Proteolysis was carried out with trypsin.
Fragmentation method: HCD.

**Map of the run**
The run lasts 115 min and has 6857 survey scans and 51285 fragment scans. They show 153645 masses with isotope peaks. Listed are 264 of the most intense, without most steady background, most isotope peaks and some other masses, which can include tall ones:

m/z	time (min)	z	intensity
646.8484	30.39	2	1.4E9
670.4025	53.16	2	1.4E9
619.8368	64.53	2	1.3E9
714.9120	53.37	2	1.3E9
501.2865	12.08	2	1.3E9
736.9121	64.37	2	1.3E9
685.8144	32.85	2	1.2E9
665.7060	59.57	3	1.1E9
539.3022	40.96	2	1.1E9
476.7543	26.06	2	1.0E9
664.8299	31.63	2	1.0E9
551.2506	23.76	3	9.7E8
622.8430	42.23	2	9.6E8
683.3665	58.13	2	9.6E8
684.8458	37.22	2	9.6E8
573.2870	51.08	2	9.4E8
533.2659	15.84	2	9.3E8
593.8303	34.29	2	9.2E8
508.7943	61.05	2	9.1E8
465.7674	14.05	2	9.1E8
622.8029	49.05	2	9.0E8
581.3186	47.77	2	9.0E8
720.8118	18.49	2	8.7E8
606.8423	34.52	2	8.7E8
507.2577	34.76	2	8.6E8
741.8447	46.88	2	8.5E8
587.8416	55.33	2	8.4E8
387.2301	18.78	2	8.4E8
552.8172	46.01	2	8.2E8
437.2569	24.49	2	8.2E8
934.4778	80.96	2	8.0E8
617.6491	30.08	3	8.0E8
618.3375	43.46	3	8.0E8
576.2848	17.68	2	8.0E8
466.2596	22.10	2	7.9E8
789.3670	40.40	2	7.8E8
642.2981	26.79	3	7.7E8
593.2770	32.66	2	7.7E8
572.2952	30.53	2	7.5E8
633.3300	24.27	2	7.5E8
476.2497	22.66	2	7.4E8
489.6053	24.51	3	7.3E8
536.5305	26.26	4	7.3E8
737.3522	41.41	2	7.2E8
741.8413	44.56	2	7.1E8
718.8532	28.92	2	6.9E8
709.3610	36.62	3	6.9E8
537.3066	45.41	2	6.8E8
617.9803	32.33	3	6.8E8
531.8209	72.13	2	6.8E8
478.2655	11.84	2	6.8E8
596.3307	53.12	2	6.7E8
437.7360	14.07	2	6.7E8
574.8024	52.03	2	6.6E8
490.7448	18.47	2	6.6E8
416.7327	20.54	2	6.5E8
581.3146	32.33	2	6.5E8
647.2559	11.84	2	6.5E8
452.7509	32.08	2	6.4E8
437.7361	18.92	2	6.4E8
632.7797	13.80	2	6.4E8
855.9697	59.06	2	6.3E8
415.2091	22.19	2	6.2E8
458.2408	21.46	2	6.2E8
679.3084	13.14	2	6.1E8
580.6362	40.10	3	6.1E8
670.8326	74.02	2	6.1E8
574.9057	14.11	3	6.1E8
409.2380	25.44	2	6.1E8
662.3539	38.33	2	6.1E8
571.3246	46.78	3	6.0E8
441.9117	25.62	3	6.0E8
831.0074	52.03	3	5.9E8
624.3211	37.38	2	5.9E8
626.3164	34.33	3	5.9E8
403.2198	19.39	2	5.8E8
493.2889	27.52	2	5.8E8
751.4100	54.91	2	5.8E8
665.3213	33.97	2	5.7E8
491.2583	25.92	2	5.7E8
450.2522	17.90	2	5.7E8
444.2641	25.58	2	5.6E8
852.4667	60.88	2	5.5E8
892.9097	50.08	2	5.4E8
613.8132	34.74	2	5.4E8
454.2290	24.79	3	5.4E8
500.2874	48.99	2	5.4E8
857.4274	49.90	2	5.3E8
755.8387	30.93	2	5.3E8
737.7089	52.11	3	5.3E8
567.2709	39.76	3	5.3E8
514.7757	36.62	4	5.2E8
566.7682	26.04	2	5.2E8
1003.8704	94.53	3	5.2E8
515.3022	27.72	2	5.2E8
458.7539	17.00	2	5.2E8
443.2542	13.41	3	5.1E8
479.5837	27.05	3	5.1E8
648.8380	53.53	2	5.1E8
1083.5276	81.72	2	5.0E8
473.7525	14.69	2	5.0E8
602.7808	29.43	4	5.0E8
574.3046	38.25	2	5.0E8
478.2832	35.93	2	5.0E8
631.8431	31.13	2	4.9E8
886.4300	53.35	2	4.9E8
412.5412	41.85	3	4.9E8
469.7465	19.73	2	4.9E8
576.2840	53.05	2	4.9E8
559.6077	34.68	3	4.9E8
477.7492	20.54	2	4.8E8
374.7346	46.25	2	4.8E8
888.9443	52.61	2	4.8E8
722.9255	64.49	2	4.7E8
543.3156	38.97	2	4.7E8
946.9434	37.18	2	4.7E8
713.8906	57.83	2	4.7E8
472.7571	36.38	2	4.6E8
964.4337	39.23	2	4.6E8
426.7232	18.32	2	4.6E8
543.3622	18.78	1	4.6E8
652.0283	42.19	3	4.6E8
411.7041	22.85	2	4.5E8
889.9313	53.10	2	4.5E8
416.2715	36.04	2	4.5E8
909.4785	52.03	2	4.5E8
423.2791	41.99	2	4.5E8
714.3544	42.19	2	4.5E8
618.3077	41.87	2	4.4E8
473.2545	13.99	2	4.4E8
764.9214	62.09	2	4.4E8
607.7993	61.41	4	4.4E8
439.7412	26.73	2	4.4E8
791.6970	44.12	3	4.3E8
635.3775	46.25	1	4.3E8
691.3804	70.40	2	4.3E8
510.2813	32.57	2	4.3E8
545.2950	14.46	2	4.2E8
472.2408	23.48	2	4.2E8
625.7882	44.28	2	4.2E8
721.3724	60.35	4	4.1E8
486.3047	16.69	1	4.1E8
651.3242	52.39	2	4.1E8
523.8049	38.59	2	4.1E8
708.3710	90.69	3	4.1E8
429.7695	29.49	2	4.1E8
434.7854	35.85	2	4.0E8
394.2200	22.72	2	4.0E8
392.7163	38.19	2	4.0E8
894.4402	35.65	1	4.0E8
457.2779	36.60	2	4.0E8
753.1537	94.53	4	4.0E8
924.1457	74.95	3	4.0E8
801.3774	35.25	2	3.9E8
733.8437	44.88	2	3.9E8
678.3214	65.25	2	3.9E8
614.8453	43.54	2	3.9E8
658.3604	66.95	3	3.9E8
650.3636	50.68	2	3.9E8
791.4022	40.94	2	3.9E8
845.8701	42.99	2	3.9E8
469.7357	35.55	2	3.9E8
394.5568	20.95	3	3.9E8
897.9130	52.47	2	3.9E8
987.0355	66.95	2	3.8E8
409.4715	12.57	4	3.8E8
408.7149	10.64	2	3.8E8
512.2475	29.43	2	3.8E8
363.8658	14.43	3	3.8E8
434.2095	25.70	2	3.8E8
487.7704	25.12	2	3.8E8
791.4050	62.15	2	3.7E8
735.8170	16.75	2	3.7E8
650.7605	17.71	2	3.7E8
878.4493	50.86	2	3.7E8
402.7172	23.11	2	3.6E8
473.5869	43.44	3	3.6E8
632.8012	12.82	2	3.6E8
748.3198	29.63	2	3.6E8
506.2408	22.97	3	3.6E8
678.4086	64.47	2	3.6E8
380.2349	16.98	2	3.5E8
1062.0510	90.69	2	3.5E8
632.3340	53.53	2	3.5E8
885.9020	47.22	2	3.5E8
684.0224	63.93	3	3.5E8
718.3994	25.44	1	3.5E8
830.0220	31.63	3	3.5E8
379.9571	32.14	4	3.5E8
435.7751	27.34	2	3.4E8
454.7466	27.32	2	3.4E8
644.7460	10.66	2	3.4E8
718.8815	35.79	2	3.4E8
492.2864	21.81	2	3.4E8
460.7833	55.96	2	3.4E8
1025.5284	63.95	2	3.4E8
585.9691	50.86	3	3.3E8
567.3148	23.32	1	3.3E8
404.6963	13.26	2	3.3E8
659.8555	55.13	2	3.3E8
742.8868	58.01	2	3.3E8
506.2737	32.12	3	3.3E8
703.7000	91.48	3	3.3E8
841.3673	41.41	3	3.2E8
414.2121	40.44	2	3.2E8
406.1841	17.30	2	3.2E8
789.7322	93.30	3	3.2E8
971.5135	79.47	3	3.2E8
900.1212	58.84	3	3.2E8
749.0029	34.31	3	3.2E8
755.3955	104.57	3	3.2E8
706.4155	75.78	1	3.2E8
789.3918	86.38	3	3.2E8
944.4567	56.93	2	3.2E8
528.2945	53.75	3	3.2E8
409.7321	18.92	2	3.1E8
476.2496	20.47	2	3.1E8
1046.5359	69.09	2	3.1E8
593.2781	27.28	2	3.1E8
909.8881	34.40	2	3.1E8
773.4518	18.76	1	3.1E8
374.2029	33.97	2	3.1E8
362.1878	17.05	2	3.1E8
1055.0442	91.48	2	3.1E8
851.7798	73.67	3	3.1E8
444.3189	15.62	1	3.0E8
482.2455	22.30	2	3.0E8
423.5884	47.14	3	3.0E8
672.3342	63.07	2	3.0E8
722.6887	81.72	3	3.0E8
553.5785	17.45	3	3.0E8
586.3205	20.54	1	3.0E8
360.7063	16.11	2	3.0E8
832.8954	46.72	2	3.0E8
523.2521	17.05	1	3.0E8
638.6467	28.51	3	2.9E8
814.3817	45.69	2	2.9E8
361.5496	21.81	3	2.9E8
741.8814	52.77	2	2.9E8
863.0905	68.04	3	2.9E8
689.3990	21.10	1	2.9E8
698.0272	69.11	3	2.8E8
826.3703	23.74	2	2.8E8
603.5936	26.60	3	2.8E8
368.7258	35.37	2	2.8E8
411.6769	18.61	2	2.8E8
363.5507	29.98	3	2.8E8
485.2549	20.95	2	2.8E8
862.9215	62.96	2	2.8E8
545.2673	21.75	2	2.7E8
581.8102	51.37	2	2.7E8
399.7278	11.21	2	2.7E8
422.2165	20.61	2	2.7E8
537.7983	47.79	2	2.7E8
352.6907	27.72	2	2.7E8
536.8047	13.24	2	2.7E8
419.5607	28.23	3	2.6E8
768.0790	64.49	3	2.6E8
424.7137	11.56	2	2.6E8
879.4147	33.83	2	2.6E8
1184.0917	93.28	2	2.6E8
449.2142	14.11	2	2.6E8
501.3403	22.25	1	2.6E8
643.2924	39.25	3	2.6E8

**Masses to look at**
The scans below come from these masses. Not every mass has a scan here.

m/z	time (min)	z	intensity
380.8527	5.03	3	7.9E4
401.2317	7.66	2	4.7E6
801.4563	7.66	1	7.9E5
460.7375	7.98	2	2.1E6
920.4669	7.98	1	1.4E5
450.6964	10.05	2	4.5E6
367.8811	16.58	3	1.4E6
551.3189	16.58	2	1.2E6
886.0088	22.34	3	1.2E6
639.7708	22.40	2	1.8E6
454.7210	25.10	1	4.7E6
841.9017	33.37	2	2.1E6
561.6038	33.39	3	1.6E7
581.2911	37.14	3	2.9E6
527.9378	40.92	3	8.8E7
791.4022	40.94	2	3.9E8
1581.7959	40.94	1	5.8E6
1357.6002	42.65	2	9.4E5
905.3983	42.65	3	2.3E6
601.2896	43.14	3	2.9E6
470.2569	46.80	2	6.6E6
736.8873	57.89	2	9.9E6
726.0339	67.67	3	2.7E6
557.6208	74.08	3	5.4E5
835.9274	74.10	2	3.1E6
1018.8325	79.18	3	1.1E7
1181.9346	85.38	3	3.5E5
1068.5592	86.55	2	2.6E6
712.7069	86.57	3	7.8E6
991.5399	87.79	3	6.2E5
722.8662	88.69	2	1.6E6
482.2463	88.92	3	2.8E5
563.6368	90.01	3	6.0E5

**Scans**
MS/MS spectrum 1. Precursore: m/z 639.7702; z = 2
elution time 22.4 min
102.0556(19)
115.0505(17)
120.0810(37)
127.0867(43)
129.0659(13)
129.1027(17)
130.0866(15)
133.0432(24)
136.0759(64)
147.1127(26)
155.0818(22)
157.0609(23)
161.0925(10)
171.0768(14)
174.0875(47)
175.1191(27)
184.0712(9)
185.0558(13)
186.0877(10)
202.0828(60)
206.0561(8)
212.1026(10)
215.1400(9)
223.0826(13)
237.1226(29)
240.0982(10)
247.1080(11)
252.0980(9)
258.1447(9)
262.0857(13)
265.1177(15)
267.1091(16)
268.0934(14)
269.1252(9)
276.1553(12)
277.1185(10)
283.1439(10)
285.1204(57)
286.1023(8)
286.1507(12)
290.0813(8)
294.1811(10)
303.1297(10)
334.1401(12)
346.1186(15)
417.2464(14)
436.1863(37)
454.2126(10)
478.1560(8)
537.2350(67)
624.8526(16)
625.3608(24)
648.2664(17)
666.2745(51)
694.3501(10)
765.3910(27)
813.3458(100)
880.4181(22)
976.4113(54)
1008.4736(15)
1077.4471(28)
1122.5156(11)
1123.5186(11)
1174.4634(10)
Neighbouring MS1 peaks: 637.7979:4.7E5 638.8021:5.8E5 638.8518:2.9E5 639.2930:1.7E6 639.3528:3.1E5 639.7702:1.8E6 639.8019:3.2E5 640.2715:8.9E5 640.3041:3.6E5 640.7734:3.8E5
Fragment annotation:
147.1127 y1
276.1553 y2
436.1863 y3
537.2350 y4
666.2745 y5
813.3458 y6
976.4113 y7
1077.4471 y8
202.0828 b2
303.1297 b3
129.1027 y1-H2O
130.0866 y1-NH3
258.1447 y2-H2O
648.2664 y5-H2O
184.0712 b2-H2O
185.0558 b2-NH3
285.1204 b3-H2O
286.1023 b3-NH3
174.0875 a2
237.1226 TY-CO internal
247.1080 TY-H2O internal
262.0857 TC(cam) internal
265.1177 TY internal
277.1185 FE internal
290.0813 C(cam)E internal
102.0556 immonium E
120.0810 immonium F
133.0432 immonium C(cam)
136.0759 immonium Y
Peptide: NSTYFETC(cam)EK
Estimated confidence: firm, 99%

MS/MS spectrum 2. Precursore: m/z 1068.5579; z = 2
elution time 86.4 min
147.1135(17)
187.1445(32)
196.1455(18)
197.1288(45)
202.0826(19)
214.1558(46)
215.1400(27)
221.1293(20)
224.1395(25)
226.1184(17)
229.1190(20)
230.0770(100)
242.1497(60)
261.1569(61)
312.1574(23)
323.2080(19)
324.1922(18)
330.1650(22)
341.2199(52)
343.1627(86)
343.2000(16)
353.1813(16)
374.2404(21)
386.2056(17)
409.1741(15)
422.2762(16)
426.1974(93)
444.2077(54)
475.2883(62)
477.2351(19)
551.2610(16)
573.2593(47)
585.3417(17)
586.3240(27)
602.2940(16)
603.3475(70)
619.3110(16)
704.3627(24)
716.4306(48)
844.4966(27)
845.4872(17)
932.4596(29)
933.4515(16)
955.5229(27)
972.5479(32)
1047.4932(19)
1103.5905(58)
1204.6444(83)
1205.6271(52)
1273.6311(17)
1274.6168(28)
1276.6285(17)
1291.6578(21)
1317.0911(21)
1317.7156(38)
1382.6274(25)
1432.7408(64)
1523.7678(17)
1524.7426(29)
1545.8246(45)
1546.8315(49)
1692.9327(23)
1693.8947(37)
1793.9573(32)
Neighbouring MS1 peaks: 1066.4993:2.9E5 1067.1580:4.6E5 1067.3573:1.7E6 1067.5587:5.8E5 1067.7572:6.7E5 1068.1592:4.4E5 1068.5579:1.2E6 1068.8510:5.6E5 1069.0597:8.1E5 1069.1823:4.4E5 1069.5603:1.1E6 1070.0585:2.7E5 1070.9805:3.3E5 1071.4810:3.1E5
Fragment annotation:
147.1135 y1
261.1569 y2
374.2404 y3
475.2883 y4
603.3475 y5
716.4306 y6
844.4966 y7
972.5479 y8
1103.5905 y9
1204.6444 y10
1317.7156 y11
1432.7408 y12
1545.8246 y13
1793.9573 y15
230.0770 b2
343.1627 b3
444.2077 b4
704.3627 b6
932.4596 b8
585.3417 y5-H2O
586.3240 y5-NH3
955.5229 y8-NH3
426.1974 b4-H2O
573.2593 b5-H2O
1274.6168 b11-H2O
202.0826 a2
187.1445 LT-CO internal
197.1288 LT-H2O internal
214.1558 QI-CO internal
215.1400 LT internal
229.1190 DL internal
242.1497 QI internal
312.1574 DLT-H2O internal
330.1650 DLT internal
343.2000 IQT internal
477.2351 DLTF internal
1546.8315 y13 iso1
Peptide: NDLTFLDLTMQQIQTLNK
Estimated confidence: firm, 99%

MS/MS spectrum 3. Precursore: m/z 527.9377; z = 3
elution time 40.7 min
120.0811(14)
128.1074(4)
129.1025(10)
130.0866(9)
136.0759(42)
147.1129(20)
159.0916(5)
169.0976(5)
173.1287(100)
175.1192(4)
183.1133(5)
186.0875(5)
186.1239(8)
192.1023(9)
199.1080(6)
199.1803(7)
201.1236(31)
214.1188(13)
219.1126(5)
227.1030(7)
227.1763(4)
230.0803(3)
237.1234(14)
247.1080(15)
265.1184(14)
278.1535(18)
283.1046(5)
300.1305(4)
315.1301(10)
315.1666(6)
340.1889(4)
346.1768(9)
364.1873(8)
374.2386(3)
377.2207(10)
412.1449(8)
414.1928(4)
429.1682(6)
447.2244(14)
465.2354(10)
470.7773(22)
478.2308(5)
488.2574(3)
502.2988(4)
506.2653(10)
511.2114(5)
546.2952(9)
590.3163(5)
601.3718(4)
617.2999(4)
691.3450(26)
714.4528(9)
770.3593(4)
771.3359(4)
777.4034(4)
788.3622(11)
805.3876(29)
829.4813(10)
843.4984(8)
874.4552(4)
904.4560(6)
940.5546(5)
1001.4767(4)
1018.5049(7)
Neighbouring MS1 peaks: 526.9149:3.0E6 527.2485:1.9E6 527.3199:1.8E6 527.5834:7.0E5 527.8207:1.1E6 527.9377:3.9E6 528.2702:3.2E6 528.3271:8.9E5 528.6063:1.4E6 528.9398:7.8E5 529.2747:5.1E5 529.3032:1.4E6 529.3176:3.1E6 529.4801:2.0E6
Fragment annotation:
147.1129 y1
278.1535 y2
377.2207 y3
506.2653 y4
691.3450 y6
346.1768 y6++
805.3876 y7
904.4560 y8
1018.5049 y9
201.1236 b2
364.1873 b3
465.2354 b4
129.1025 y1-H2O
130.0866 y1-NH3
488.2574 y4-H2O
617.2999 y5-NH3
788.3622 y7-NH3
1001.4767 y9-NH3
183.1133 b2-H2O
447.2244 b4-H2O
546.2952 b5-H2O
173.1287 a2
186.0875 GQ internal
186.1239 VN-CO internal
214.1188 VN internal
237.1234 YT-CO internal
247.1080 YT-H2O internal
265.1184 YT internal
300.1305 NGQ internal
315.1301 GQE internal
315.1666 TVN internal
478.2308 YTVN internal
136.0759 immonium Y
Peptide: SLYTVNVNGQEVMK
Estimated confidence: firm, 99%

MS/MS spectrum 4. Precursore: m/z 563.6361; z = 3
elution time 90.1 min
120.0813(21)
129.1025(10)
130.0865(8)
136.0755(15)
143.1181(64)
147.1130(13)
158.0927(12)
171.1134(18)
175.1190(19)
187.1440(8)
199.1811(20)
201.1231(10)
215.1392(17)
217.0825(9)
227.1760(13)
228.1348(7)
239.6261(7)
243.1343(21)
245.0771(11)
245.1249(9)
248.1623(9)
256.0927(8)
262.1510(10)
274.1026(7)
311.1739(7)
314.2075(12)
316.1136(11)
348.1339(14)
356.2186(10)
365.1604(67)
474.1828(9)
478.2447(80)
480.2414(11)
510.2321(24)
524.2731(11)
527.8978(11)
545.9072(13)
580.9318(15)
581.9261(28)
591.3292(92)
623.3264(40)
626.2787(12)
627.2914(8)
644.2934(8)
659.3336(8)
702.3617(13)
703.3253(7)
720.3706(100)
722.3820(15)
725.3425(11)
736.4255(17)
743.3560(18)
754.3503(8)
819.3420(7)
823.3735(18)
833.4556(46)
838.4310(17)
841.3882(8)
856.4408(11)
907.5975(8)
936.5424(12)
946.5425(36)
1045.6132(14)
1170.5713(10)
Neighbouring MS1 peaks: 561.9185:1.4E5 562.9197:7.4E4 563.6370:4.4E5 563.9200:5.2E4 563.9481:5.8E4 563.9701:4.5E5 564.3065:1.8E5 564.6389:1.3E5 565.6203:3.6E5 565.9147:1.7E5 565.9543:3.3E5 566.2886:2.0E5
Fragment annotation:
175.1190 y1
262.1510 y2
365.1604 y3
478.2447 y4
239.6261 y4++
591.3292 y5
720.3706 y6
833.4556 y7
946.5425 y8
1045.6132 y9
171.1134 b2
228.1348 b3
644.2934 b7
743.3560 b8
856.4408 b9
158.0927 y1-NH3
245.1249 y2-NH3
348.1339 y3-NH3
702.3617 y6-H2O
722.3820 y13-H2O++
311.1739 b4-H2O
626.2787 b7-H2O
725.3425 b8-H2O
838.4310 b9-H2O
143.1181 a2
199.1811 LI-CO internal
215.1392 IE-CO internal
217.0825 TD internal
227.1760 LI internal
243.1343 IE internal
245.0771 DE internal
256.0927 GTD-H2O internal
274.1026 GTD internal
316.1136 DEA internal
356.2186 LIE internal
Peptide: GLGTDEAVLIEILCSR
Estimated confidence: firm, 99%

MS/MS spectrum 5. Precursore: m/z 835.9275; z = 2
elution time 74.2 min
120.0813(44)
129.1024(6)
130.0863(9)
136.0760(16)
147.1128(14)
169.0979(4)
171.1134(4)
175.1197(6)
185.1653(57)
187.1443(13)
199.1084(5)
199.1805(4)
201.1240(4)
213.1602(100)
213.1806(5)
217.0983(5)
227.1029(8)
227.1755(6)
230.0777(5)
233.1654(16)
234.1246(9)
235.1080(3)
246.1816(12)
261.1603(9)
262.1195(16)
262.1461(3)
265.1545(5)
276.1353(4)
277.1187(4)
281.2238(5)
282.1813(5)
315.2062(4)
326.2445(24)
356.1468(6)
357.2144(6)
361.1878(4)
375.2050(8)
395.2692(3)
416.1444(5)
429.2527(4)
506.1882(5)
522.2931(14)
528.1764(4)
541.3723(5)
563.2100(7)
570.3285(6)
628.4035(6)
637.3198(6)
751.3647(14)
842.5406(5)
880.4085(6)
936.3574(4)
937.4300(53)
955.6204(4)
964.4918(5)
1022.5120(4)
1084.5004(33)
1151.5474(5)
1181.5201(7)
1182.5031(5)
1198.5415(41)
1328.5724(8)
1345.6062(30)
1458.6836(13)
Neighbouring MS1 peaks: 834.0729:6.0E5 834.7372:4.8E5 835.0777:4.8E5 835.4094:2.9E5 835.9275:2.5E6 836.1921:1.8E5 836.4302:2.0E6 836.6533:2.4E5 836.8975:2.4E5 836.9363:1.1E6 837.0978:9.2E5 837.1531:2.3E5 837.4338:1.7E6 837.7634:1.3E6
Fragment annotation:
147.1128 y1
246.1816 y2
522.2931 y4
637.3198 y5
751.3647 y6
880.4085 y7
937.4300 y8
1084.5004 y9
1198.5415 y10
1345.6062 y11
1458.6836 y12
213.1602 b2
326.2445 b3
129.1024 y1-H2O
130.0863 y1-NH3
357.2144 y3-H2O
1181.5201 y10-NH3
1328.5724 y11-NH3
570.3285 b5-NH3
185.1653 a2
199.1805 LL-CO internal
227.1755 LL internal
230.0777 ND internal
233.1654 LF-CO internal
234.1246 FN-CO internal
261.1603 LF internal
262.1195 FN internal
277.1187 FE internal
375.2050 LFN internal
416.1444 GEND internal
506.1882 ENDF internal
120.0813 immonium F
Peptide: VLLFNFGENDFEVK
Estimated confidence: firm, 99%
Probably co-isolated: GLVGC(cam)DLLTISPALLK (2+, m/z 835.49): b2 171.1134, y5 541.3723, y6 628.4035, y8 842.5406, y9 955.6204

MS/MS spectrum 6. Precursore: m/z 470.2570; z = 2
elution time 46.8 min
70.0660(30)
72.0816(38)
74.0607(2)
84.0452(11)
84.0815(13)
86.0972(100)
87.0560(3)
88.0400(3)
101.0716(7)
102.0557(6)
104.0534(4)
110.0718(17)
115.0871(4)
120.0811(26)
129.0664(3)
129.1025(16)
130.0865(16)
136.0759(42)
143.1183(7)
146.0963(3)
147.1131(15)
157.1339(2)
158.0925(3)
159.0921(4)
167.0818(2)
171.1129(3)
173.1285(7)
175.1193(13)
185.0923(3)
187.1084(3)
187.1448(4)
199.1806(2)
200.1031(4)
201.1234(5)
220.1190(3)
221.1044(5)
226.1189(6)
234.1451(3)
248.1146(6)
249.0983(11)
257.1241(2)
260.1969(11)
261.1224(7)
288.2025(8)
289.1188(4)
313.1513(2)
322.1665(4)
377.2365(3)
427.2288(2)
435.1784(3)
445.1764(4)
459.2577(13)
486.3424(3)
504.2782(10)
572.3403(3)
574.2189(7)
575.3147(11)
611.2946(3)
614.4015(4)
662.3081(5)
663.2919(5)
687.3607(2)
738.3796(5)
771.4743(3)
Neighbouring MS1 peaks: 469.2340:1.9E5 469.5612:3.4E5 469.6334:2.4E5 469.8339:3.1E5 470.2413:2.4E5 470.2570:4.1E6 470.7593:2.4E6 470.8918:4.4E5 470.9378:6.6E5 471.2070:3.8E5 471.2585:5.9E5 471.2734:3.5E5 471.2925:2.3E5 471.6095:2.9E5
Fragment annotation: no assignments
Peptide: no peptide assigned

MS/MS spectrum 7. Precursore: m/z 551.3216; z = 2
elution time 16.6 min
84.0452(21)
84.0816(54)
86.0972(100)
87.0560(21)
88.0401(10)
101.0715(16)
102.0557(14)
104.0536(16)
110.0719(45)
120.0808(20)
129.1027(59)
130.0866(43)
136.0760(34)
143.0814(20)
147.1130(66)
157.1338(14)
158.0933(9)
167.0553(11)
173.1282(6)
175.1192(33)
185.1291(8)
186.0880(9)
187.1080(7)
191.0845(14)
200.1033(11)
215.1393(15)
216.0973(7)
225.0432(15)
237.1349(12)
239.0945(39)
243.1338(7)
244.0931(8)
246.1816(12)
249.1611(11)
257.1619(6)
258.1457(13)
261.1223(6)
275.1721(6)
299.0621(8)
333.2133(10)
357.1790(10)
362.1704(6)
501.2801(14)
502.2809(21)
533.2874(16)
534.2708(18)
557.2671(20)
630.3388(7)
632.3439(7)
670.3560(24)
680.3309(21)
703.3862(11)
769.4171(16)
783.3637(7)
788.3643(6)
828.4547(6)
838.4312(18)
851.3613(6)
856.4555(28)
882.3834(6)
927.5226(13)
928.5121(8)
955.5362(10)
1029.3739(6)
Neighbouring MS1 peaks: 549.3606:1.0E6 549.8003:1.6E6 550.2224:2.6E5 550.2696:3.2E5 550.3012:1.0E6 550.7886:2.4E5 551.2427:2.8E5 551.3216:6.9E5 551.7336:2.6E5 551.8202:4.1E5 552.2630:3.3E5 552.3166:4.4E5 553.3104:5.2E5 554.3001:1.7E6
Fragment annotation:
147.1130 y1
246.1816 y2
333.2133 y3
557.2671 b5
670.3560 b6
769.4171 b7
856.4555 b8
955.5362 b9
129.1027 y1-H2O
130.0866 y1-NH3
838.4312 b8-H2O
828.4547 a8
927.5226 a9
84.0816 immonium K-NH3
86.0972 immonium L/I
88.0401 immonium D
Peptide: STRPDIVSVK
Estimated confidence: good, 90%

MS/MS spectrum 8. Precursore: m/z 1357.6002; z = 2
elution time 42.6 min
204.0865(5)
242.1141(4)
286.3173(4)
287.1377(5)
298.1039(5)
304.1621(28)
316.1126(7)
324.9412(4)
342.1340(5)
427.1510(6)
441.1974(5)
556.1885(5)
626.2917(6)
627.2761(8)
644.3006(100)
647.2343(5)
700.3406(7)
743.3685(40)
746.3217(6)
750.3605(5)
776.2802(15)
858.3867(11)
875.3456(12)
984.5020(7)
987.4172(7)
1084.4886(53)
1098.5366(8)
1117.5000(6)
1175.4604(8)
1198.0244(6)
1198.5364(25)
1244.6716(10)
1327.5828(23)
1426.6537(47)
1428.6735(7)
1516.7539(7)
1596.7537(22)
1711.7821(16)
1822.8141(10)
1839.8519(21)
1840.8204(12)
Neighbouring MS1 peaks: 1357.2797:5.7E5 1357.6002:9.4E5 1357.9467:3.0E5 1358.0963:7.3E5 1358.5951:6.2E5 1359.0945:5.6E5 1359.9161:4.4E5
Fragment annotation:
304.1621 y2
644.3006 y5
743.3685 y6
858.3867 y7
1084.4886 y9
1198.5364 y10
1327.5828 y11
1426.6537 y12
1596.7537 y14
1711.7821 y15
1839.8519 y16
647.2343 b6
776.2802 b7
875.3456 b8
1175.4604 b11
287.1377 y2-NH3
626.2917 y5-H2O
627.2761 y5-NH3
1822.8141 y16-NH3
298.1039 EGE-H2O internal
316.1126 EGE internal
441.1974 PEDV internal
Peptide: MAEGEEEVQDGIVENPEDVPQDER
Estimated confidence: firm, 99%

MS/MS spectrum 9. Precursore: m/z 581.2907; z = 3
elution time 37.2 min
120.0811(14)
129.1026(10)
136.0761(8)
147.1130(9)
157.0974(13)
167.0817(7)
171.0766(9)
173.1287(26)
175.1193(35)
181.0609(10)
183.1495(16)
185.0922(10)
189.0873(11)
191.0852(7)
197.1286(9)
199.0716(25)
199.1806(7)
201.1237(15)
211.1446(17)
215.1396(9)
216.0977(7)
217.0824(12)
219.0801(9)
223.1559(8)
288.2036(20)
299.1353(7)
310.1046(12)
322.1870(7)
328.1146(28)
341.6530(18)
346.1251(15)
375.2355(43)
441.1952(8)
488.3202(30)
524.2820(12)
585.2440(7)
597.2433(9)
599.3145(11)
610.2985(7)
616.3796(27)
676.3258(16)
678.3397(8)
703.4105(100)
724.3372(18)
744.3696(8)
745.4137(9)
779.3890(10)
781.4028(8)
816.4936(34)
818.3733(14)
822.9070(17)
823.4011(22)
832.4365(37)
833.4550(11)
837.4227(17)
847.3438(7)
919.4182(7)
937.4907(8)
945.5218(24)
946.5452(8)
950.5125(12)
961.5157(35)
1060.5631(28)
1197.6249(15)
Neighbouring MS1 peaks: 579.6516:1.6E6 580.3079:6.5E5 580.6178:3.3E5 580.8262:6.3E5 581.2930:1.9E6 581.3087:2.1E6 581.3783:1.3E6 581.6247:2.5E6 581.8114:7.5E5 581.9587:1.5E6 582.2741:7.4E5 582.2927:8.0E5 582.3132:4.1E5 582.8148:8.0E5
Fragment annotation:
175.1193 y1
288.2036 y2
745.4137 y6
1060.5631 y9
1197.6249 y10
599.3145 y10++
779.3890 y14++
822.9070 y15++
185.0922 b2
341.6530 b7++
167.0817 b2-H2O
157.0974 a2
Peptide: PSASAMHVESSIQELR
Estimated confidence: firm, 99%

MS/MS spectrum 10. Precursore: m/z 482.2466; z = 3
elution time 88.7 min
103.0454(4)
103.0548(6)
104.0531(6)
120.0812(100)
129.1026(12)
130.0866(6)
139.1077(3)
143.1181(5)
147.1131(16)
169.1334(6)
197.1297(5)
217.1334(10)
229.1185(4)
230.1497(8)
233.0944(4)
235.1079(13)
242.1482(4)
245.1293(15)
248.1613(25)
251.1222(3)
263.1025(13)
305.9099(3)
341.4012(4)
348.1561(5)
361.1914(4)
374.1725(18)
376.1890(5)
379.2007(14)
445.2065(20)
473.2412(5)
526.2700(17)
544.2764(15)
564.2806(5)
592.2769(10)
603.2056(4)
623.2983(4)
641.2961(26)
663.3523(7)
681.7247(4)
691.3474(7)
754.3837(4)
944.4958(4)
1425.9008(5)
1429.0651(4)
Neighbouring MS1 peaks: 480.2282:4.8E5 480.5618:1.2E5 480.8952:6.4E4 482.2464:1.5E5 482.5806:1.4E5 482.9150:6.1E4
Fragment annotation:
147.1131 y1
248.1613 y2
379.2007 y3
526.2700 y4
641.2961 y5
754.3837 y6
197.1297 b2
473.2412 b4
544.2764 b5
691.3474 b6
129.1026 y1-H2O
130.0866 y1-NH3
230.1497 y2-H2O
361.1914 y3-H2O
169.1334 a2
663.3523 a6
217.1334 PF-CO internal
229.1185 LD internal
233.0944 MT internal
235.1079 DF-CO internal
245.1293 PF internal
263.1025 DF internal
348.1561 FEA internal
374.1725 PFE internal
376.1890 FLD internal
445.2065 PFEA internal
592.2769 PFEAF internal
104.0531 immonium M
120.0812 immonium F
Peptide: VPFEAFLDFMTK
Estimated confidence: firm, 99%

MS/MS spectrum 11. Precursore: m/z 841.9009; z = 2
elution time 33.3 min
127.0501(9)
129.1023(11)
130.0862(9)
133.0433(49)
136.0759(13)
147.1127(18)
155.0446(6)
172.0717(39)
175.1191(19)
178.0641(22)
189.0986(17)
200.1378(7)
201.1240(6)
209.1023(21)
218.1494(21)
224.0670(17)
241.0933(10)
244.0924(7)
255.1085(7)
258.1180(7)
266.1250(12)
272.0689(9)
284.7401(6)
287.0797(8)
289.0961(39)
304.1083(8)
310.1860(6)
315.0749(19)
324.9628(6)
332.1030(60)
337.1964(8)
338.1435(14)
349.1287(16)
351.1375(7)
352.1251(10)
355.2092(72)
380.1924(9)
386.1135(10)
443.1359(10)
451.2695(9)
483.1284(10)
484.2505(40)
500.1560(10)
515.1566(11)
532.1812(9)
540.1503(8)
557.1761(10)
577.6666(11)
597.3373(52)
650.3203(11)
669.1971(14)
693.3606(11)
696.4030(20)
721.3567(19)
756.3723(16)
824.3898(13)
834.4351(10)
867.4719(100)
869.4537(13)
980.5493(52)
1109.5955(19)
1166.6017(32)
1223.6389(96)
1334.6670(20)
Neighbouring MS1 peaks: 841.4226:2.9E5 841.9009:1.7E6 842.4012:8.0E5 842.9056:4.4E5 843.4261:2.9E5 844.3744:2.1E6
Fragment annotation:
147.1127 y1
218.1494 y2
355.2092 y3
484.2505 y4
597.3373 y5
696.4030 y6
867.4719 y8
980.5493 y9
1109.5955 y10
1166.6017 y11
1223.6389 y12
756.3723 y14++
172.0717 b2
332.1030 b3
129.1023 y1-H2O
130.0862 y1-NH3
200.1378 y2-H2O
201.1240 y2-NH3
337.1964 y3-H2O
1334.6670 y13-NH3
155.0446 b2-NH3
315.0749 b3-NH3
443.1359 b4-NH3
500.1560 b5-NH3
557.1761 b6-NH3
304.1083 a3
209.1023 HA internal
244.0924 GGE internal
289.0961 C(cam)Q internal
338.1435 EHA internal
380.1924 LEH internal
133.0433 immonium C(cam)
Peptide: GNC(cam)QGGEIGNVLEHAK
Estimated confidence: firm, 99%

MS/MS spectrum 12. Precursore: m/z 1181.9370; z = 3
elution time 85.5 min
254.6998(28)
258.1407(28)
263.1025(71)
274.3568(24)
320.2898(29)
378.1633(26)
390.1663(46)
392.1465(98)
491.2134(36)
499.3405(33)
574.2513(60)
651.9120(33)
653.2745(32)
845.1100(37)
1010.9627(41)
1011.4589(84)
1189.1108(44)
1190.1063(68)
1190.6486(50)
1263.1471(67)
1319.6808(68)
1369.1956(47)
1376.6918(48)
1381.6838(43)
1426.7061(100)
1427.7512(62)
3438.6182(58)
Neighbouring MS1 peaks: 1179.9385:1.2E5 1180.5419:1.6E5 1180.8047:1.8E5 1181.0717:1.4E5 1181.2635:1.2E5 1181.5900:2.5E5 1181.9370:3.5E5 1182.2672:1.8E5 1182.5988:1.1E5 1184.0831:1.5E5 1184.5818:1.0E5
Fragment annotation:
1190.6486 y11
1189.1108 y22++
1376.6918 y25++
263.1025 b2
392.1465 b3
491.2134 b4
574.2513 b5-H2O
Peptide: FDEVTVVDIFNSNDSENLSLIGRPDLGVTFTK via the M+2 peak
Estimated confidence: tentative, 50%

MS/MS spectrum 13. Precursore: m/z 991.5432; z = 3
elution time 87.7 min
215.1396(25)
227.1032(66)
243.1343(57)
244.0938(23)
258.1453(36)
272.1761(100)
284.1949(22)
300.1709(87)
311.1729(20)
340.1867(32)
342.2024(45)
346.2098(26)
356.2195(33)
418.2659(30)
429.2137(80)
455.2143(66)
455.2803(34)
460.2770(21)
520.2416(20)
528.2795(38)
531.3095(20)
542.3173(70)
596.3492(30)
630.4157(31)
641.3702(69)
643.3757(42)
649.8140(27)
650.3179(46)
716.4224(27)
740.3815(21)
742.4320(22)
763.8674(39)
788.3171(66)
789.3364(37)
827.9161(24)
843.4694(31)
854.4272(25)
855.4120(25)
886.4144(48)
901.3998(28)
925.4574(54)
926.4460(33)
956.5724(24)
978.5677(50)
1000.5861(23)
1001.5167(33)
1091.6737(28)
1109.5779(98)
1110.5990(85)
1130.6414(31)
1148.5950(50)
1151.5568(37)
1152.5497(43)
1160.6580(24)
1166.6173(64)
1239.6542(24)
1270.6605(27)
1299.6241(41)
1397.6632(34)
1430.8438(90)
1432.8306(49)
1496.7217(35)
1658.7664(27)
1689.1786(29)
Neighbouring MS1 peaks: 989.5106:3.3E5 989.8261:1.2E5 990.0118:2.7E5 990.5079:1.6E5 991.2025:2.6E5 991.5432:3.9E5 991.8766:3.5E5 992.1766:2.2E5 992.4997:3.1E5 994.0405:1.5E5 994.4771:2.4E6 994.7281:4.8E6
Fragment annotation:
346.2098 y3
643.3757 y6
742.4320 y7
978.5677 y9
1091.6737 y10
1430.8438 y13
1109.5779 y20++
300.1709 b2
429.2137 b3
641.3702 b5
258.1453 y2-NH3
272.1761 a2
340.1867 IPE internal
342.2024 ELV internal
356.2195 IEL internal
455.2143 PEID internal
Peptide: WIELVIPEIDMSDPEIIHVVTPVAQK via the M+1 peak
Estimated confidence: good, 90%

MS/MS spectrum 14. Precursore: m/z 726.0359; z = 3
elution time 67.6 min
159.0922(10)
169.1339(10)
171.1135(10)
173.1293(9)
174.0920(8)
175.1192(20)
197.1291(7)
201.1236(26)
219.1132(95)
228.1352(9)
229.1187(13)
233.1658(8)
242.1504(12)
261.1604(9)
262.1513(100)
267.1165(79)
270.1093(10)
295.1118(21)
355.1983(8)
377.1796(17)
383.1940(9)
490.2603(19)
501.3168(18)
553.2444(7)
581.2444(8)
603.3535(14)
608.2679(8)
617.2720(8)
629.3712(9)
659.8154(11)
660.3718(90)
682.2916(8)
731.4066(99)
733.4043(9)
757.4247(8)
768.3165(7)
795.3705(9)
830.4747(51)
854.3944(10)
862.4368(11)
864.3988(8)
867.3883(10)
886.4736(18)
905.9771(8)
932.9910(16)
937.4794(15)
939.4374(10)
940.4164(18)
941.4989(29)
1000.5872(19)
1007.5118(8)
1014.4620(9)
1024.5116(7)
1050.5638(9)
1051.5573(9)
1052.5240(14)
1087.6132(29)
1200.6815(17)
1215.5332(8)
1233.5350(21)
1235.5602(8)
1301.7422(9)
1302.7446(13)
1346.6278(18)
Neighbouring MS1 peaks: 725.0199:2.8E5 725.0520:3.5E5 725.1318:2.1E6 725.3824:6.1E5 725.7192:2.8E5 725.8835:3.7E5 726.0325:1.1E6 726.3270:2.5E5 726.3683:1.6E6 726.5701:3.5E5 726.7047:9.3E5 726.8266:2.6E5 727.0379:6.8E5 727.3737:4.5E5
Fragment annotation:
175.1192 y1
262.1513 y2
377.1796 y3
490.2603 y4
603.3535 y5
660.3718 y6
731.4066 y7
830.4747 y8
1000.5872 y10
1087.6132 y11
1301.7422 y13
905.9771 y18++
941.4989 y19++
295.1118 b2
1233.5350 b12
617.2720 b12++
1346.6278 b13
932.9910 y19-NH3++
1215.5332 b12-H2O
608.2679 b12-H2O++
267.1165 a2
171.1135 GI internal
173.1293 LS-CO internal
201.1236 LS internal
228.1352 VAG internal
229.1187 ID internal
242.1504 AGI internal
1302.7446 y13 iso1
Peptide: YMAGNSNHTLSGIVAGIIDSR
Estimated confidence: firm, 99%

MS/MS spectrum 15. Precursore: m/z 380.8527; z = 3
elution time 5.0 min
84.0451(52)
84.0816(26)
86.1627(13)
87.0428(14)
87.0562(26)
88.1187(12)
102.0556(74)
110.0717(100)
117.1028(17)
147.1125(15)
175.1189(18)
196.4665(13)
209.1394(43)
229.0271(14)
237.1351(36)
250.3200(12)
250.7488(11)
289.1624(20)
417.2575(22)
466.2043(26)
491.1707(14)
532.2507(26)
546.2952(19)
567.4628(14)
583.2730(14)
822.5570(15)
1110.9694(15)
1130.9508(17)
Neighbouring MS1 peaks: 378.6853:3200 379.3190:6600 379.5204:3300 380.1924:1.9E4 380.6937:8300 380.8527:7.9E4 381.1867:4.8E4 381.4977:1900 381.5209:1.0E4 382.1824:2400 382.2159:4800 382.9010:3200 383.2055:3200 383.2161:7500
Fragment annotation:
147.1125 y1
417.2575 y3
546.2952 y4
237.1351 b2
466.2043 b4
209.1394 a2
84.0451 immonium E-H2O
84.0816 immonium K-NH3
87.0562 immonium N
102.0556 immonium E
110.0717 immonium H
Peptide: HVDNEENRK
Estimated confidence: good, 85%

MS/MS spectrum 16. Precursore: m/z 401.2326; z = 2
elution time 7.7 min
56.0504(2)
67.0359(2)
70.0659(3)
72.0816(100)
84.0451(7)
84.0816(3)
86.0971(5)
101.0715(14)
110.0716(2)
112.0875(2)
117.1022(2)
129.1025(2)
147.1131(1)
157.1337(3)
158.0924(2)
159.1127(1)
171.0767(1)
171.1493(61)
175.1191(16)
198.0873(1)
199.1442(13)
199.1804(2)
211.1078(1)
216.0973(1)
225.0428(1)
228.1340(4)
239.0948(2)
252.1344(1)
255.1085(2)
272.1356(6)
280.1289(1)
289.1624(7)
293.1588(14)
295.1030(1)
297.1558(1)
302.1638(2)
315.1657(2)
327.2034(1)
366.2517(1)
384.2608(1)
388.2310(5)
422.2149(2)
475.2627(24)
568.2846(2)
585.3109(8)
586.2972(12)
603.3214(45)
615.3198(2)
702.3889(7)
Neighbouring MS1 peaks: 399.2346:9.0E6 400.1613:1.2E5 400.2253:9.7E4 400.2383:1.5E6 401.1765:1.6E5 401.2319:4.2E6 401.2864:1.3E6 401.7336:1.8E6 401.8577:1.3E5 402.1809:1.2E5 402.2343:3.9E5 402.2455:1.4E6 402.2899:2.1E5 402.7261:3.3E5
Fragment annotation:
175.1191 y1
289.1624 y2
388.2310 y3
475.2627 y4
603.3214 y5
302.1638 y5++
702.3889 y6
199.1442 b2
327.2034 b3
158.0924 y1-NH3
272.1356 y2-NH3
585.3109 y5-H2O
586.2972 y5-NH3
293.1588 y5-H2O++
171.1493 a2
198.0873 QS-H2O internal
216.0973 QS internal
228.1340 VQ internal
297.1558 VQS-H2O internal
315.1657 VQS internal
72.0816 immonium V
84.0451 immonium Q-NH3
101.0715 immonium Q
112.0875 immonium R-NH3
Peptide: VVQSVNR
Estimated confidence: firm, 99%

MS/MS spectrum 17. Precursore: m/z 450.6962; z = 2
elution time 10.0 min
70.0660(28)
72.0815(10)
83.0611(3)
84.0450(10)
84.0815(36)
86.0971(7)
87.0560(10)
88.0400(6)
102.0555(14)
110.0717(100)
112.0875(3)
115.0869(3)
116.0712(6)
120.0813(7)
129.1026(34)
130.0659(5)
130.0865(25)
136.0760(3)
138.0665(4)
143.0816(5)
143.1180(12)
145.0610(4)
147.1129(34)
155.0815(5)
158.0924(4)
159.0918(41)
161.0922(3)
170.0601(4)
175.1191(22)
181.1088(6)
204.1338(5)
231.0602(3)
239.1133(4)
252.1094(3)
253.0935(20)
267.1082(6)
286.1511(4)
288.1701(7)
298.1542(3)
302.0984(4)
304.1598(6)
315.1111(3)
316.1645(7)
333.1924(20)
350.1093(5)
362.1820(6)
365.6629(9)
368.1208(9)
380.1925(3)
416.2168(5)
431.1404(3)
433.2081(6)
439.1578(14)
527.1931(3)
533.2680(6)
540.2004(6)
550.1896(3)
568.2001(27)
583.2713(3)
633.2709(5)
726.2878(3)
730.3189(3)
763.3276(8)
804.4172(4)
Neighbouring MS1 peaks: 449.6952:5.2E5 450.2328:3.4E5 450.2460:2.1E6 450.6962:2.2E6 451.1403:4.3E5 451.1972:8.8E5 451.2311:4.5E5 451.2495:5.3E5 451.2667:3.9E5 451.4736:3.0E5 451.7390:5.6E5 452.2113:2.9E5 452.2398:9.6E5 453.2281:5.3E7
Fragment annotation:
147.1129 y1
333.1924 y2
533.2680 y4
763.3276 y6
253.0935 b2
368.1208 b3
439.1578 b4
568.2001 b5
129.1026 y1-H2O
130.0865 y1-NH3
316.1645 y2-NH3
350.1093 b3-H2O
550.1896 b5-H2O
231.0602 DD internal
302.0984 DDA internal
431.1404 DDAE internal
84.0450 immonium E-H2O
84.0815 immonium K-NH3
88.0400 immonium D
102.0555 immonium E
110.0717 immonium H
159.0918 immonium W
Peptide: HDDAEWK
Estimated confidence: firm, 99%

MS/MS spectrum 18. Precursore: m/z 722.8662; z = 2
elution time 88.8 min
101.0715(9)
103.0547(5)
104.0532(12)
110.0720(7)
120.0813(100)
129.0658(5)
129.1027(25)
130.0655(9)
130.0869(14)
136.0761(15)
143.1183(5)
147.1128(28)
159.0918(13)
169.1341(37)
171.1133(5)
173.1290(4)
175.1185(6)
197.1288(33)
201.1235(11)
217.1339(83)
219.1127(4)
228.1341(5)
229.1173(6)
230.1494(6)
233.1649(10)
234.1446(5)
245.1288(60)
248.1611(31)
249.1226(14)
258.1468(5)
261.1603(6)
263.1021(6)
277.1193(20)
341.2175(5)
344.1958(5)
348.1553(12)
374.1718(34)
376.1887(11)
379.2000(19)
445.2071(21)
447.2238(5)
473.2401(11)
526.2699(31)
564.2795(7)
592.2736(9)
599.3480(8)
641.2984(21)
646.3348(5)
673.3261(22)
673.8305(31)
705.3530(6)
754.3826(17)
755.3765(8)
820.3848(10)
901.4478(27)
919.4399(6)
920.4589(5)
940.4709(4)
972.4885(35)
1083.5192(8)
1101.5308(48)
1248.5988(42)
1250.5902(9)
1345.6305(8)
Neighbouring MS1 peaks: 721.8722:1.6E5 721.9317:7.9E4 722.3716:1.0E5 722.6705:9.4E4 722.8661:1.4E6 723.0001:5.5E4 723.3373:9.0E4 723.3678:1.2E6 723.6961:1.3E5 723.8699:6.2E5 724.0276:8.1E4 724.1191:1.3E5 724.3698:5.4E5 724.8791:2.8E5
The same neutral mass as scan 10, at another charge and at about the same time. Recurring here: scan 10's b2, b4, y1, y2, y3, y4, y5 and y6.
Fragment annotation:
147.1128 y1
248.1611 y2
379.2000 y3
526.2699 y4
641.2984 y5
754.3826 y6
901.4478 y7
972.4885 y8
1101.5308 y9
1248.5988 y10
673.3261 y11++
197.1288 b2
344.1958 b3
473.2401 b4
129.1027 y1-H2O
130.0869 y1-NH3
230.1494 y2-H2O
1083.5192 y9-H2O
169.1341 a2
201.1235 LD-CO internal
217.1339 PF-CO internal
219.1127 AF internal
229.1173 LD internal
233.1649 FL-CO internal
245.1288 PF internal
249.1226 FE-CO internal
261.1603 FL internal
263.1021 DF internal
277.1193 FE internal
348.1553 FEA internal
374.1718 PFE internal
376.1887 FLD internal
445.2071 PFEA internal
447.2238 AFLD internal
592.2736 PFEAF internal
104.0532 immonium M
120.0813 immonium F
673.8305 y11++ iso1
Peptide: VPFEAFLDFMTK
Estimated confidence: firm, 99%

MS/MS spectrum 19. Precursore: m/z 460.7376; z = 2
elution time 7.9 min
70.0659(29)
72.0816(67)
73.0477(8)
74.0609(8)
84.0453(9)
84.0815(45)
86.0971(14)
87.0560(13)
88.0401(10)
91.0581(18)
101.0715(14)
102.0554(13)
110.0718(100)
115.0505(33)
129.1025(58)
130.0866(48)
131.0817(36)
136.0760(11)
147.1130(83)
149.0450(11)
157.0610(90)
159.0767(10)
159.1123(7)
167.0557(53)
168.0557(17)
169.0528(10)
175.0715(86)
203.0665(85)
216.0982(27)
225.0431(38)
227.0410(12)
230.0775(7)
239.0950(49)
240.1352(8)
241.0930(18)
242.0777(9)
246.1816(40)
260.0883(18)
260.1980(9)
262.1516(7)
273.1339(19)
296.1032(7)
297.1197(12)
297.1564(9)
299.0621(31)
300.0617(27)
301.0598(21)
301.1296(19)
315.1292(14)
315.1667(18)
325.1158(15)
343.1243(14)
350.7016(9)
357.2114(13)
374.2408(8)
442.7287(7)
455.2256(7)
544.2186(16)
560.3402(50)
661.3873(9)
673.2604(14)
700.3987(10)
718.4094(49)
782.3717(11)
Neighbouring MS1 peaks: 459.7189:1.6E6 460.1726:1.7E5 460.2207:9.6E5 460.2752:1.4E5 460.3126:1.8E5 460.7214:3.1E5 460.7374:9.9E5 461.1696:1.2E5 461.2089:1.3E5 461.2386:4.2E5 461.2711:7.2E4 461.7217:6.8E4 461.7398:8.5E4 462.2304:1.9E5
Fragment annotation:
147.1130 y1
246.1816 y2
374.2408 y3
560.3402 y5
661.3873 y6
718.4094 y7
203.0665 b2
260.0883 b3
129.1025 y1-H2O
130.0866 y1-NH3
357.2114 y3-NH3
700.3987 y7-H2O
350.7016 y7-H2O++
242.0777 b3-H2O
343.1243 b4-H2O
175.0715 a2
297.1564 VSQ-H2O internal
315.1667 VSQ internal
72.0816 immonium V
74.0609 immonium T
84.0453 immonium Q-NH3
84.0815 immonium K-NH3
88.0401 immonium D
101.0715 immonium Q
Peptide: SDGTVSQVK
Estimated confidence: firm, 99%

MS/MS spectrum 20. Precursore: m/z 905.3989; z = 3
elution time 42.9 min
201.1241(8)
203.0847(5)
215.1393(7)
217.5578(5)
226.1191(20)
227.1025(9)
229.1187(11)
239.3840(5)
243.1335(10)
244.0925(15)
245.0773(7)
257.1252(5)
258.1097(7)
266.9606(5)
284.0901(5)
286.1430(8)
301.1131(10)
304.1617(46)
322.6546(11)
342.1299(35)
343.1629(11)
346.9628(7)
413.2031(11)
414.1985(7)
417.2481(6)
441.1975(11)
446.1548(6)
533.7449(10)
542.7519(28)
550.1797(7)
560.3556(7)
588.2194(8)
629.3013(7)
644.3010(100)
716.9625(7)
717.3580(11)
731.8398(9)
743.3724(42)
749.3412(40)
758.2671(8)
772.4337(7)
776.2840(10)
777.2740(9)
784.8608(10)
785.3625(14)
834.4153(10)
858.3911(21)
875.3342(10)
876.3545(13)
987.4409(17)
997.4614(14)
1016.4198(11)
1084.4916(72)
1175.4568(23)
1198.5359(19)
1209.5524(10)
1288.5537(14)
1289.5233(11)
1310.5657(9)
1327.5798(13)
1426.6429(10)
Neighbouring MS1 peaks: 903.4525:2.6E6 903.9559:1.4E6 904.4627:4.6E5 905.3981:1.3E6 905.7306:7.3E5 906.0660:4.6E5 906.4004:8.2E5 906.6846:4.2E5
The same neutral mass as scan 8, in a different charge state and at about the same time. Recurring here: that scan's y2, y5, y6, y7, y9, y10, y11 and y12.
Fragment annotation:
304.1617 y2
644.3010 y5
322.6546 y5++
743.3724 y6
858.3911 y7
987.4409 y8
1084.4916 y9
542.7519 y9++
1198.5359 y10
1327.5798 y11
1426.6429 y12
203.0847 b2
776.2840 b7
875.3342 b8
1175.4568 b11
1288.5537 b12
533.7449 y9-H2O++
1310.5657 y11-NH3
758.2671 b7-H2O
201.1241 EV-CO internal
226.1191 PQ internal
227.1025 PE internal
229.1187 EV internal
244.0925 QD internal
245.0773 ED internal
258.1097 AEG internal
286.1430 DGI internal
301.1131 QDG internal
342.1299 PED internal
343.1629 VQD internal
414.1985 QDGI internal
441.1975 PEDV internal
Peptide: MAEGEEEVQDGIVENPEDVPQDER
Estimated confidence: firm, 99%

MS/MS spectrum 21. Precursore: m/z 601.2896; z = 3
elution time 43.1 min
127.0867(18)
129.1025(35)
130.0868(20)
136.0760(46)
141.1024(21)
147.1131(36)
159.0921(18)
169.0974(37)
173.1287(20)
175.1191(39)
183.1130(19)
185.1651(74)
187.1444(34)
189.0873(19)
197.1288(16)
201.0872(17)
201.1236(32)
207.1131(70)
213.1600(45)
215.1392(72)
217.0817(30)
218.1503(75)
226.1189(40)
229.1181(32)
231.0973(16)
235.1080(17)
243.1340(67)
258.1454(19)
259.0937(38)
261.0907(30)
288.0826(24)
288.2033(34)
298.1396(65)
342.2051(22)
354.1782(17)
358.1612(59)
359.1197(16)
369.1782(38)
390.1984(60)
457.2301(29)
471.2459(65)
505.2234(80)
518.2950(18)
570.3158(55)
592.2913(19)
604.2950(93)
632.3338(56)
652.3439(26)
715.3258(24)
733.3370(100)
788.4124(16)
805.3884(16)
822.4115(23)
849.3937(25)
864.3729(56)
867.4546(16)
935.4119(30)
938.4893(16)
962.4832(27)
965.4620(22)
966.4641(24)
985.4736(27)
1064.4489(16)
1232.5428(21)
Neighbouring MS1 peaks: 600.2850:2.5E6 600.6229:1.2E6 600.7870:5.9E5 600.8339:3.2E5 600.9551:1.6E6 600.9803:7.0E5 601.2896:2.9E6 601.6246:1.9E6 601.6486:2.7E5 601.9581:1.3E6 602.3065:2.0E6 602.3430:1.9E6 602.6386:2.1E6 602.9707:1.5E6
Fragment annotation:
147.1131 y1
218.1503 y2
390.1984 y4
505.2234 y5
604.2950 y6
733.3370 y7
864.3729 y8
935.4119 y9
1064.4489 y10
1232.5428 y12
213.1600 b2
342.2051 b3
471.2459 b4
570.3158 b5
867.4546 b8
938.4893 b9
129.1025 y1-H2O
130.0868 y1-NH3
201.1236 y2-NH3
715.3258 y7-H2O
358.1612 y7-H2O++
185.1651 a2
141.1024 PA-CO internal
169.0974 PA internal
197.1288 VP internal
201.0872 AE internal
229.1181 VE internal
231.0973 EE-CO internal
259.0937 EE internal
261.0907 ME internal
288.0826 DGD internal
298.1396 PAE internal
359.1197 DGDA internal
369.1782 PAEA internal
457.2301 VEEV internal
Peptide: IVEEVPAEAMEVDGDAK
Estimated confidence: firm, 99%

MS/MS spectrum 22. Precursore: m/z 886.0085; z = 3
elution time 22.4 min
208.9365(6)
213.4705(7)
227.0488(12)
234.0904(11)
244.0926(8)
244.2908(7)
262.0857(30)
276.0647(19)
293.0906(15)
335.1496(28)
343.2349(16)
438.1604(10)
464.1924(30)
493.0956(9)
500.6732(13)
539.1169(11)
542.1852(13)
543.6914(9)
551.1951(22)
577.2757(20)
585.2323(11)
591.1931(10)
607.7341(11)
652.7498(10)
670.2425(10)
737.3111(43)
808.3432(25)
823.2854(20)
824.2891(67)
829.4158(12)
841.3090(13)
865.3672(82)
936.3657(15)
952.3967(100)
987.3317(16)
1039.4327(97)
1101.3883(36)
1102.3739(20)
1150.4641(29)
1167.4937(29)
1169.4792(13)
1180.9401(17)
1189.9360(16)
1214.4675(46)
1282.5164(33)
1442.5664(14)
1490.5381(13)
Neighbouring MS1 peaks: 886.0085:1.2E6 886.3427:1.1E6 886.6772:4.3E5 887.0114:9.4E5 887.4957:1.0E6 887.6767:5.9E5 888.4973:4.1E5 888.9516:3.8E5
Fragment annotation:
335.1496 y2
464.1924 y3
577.2757 y4
737.3111 y5
808.3432 y6
865.3672 y7
952.3967 y8
1039.4327 y9
1167.4937 y10
1282.5164 y11
262.0857 b2
987.3317 b8
1101.3883 b9
551.1951 b9++
1214.4675 b10
607.7341 b10++
1150.4641 y10-NH3
542.1852 b9-H2O++
234.0904 a2
244.0926 DQ internal
276.0647 C(cam)D internal
Peptide: TC(cam)QC(cam)NDHANIC(cam)DQSSGAC(cam)IEC(cam)R
Estimated confidence: firm, 99%

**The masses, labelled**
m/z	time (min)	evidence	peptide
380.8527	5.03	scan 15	HVDNEENRK
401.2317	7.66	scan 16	VVQSVNR
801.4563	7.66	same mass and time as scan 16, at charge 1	VVQSVNR
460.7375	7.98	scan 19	SDGTVSQVK
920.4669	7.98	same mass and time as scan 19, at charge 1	SDGTVSQVK
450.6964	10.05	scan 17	HDDAEWK
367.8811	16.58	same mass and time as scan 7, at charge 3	STRPDIVSVK
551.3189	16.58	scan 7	STRPDIVSVK
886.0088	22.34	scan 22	TC(cam)QC(cam)NDHANIC(cam)DQSSGAC(cam)IEC(cam)R
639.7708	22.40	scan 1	NSTYFETC(cam)EK
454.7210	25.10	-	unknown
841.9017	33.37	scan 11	GNC(cam)QGGEIGNVLEHAK
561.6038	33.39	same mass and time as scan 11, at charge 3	GNC(cam)QGGEIGNVLEHAK
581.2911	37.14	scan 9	PSASAMHVESSIQELR
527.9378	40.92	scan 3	SLYTVNVNGQEVMK
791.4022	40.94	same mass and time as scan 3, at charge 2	SLYTVNVNGQEVMK
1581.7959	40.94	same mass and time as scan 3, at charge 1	SLYTVNVNGQEVMK
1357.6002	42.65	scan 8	MAEGEEEVQDGIVENPEDVPQDER
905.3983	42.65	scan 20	MAEGEEEVQDGIVENPEDVPQDER
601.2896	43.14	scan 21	IVEEVPAEAMEVDGDAK
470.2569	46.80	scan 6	unknown
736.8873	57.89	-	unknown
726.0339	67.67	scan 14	YMAGNSNHTLSGIVAGIIDSR
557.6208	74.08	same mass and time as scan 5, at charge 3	VLLFNFGENDFEVK
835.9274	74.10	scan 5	VLLFNFGENDFEVK
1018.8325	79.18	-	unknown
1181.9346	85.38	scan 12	FDEVTVVDIFNSNDSENLSLIGRPDLGVTFTK via the M+2 peak (uncertain)
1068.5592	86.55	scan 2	NDLTFLDLTMQQIQTLNK
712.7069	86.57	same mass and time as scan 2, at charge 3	NDLTFLDLTMQQIQTLNK
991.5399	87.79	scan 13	WIELVIPEIDMSDPEIIHVVTPVAQK via the M+1 peak
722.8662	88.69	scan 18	VPFEAFLDFMTK
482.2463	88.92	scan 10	VPFEAFLDFMTK
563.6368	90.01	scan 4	GLGTDEAVLIEILCSR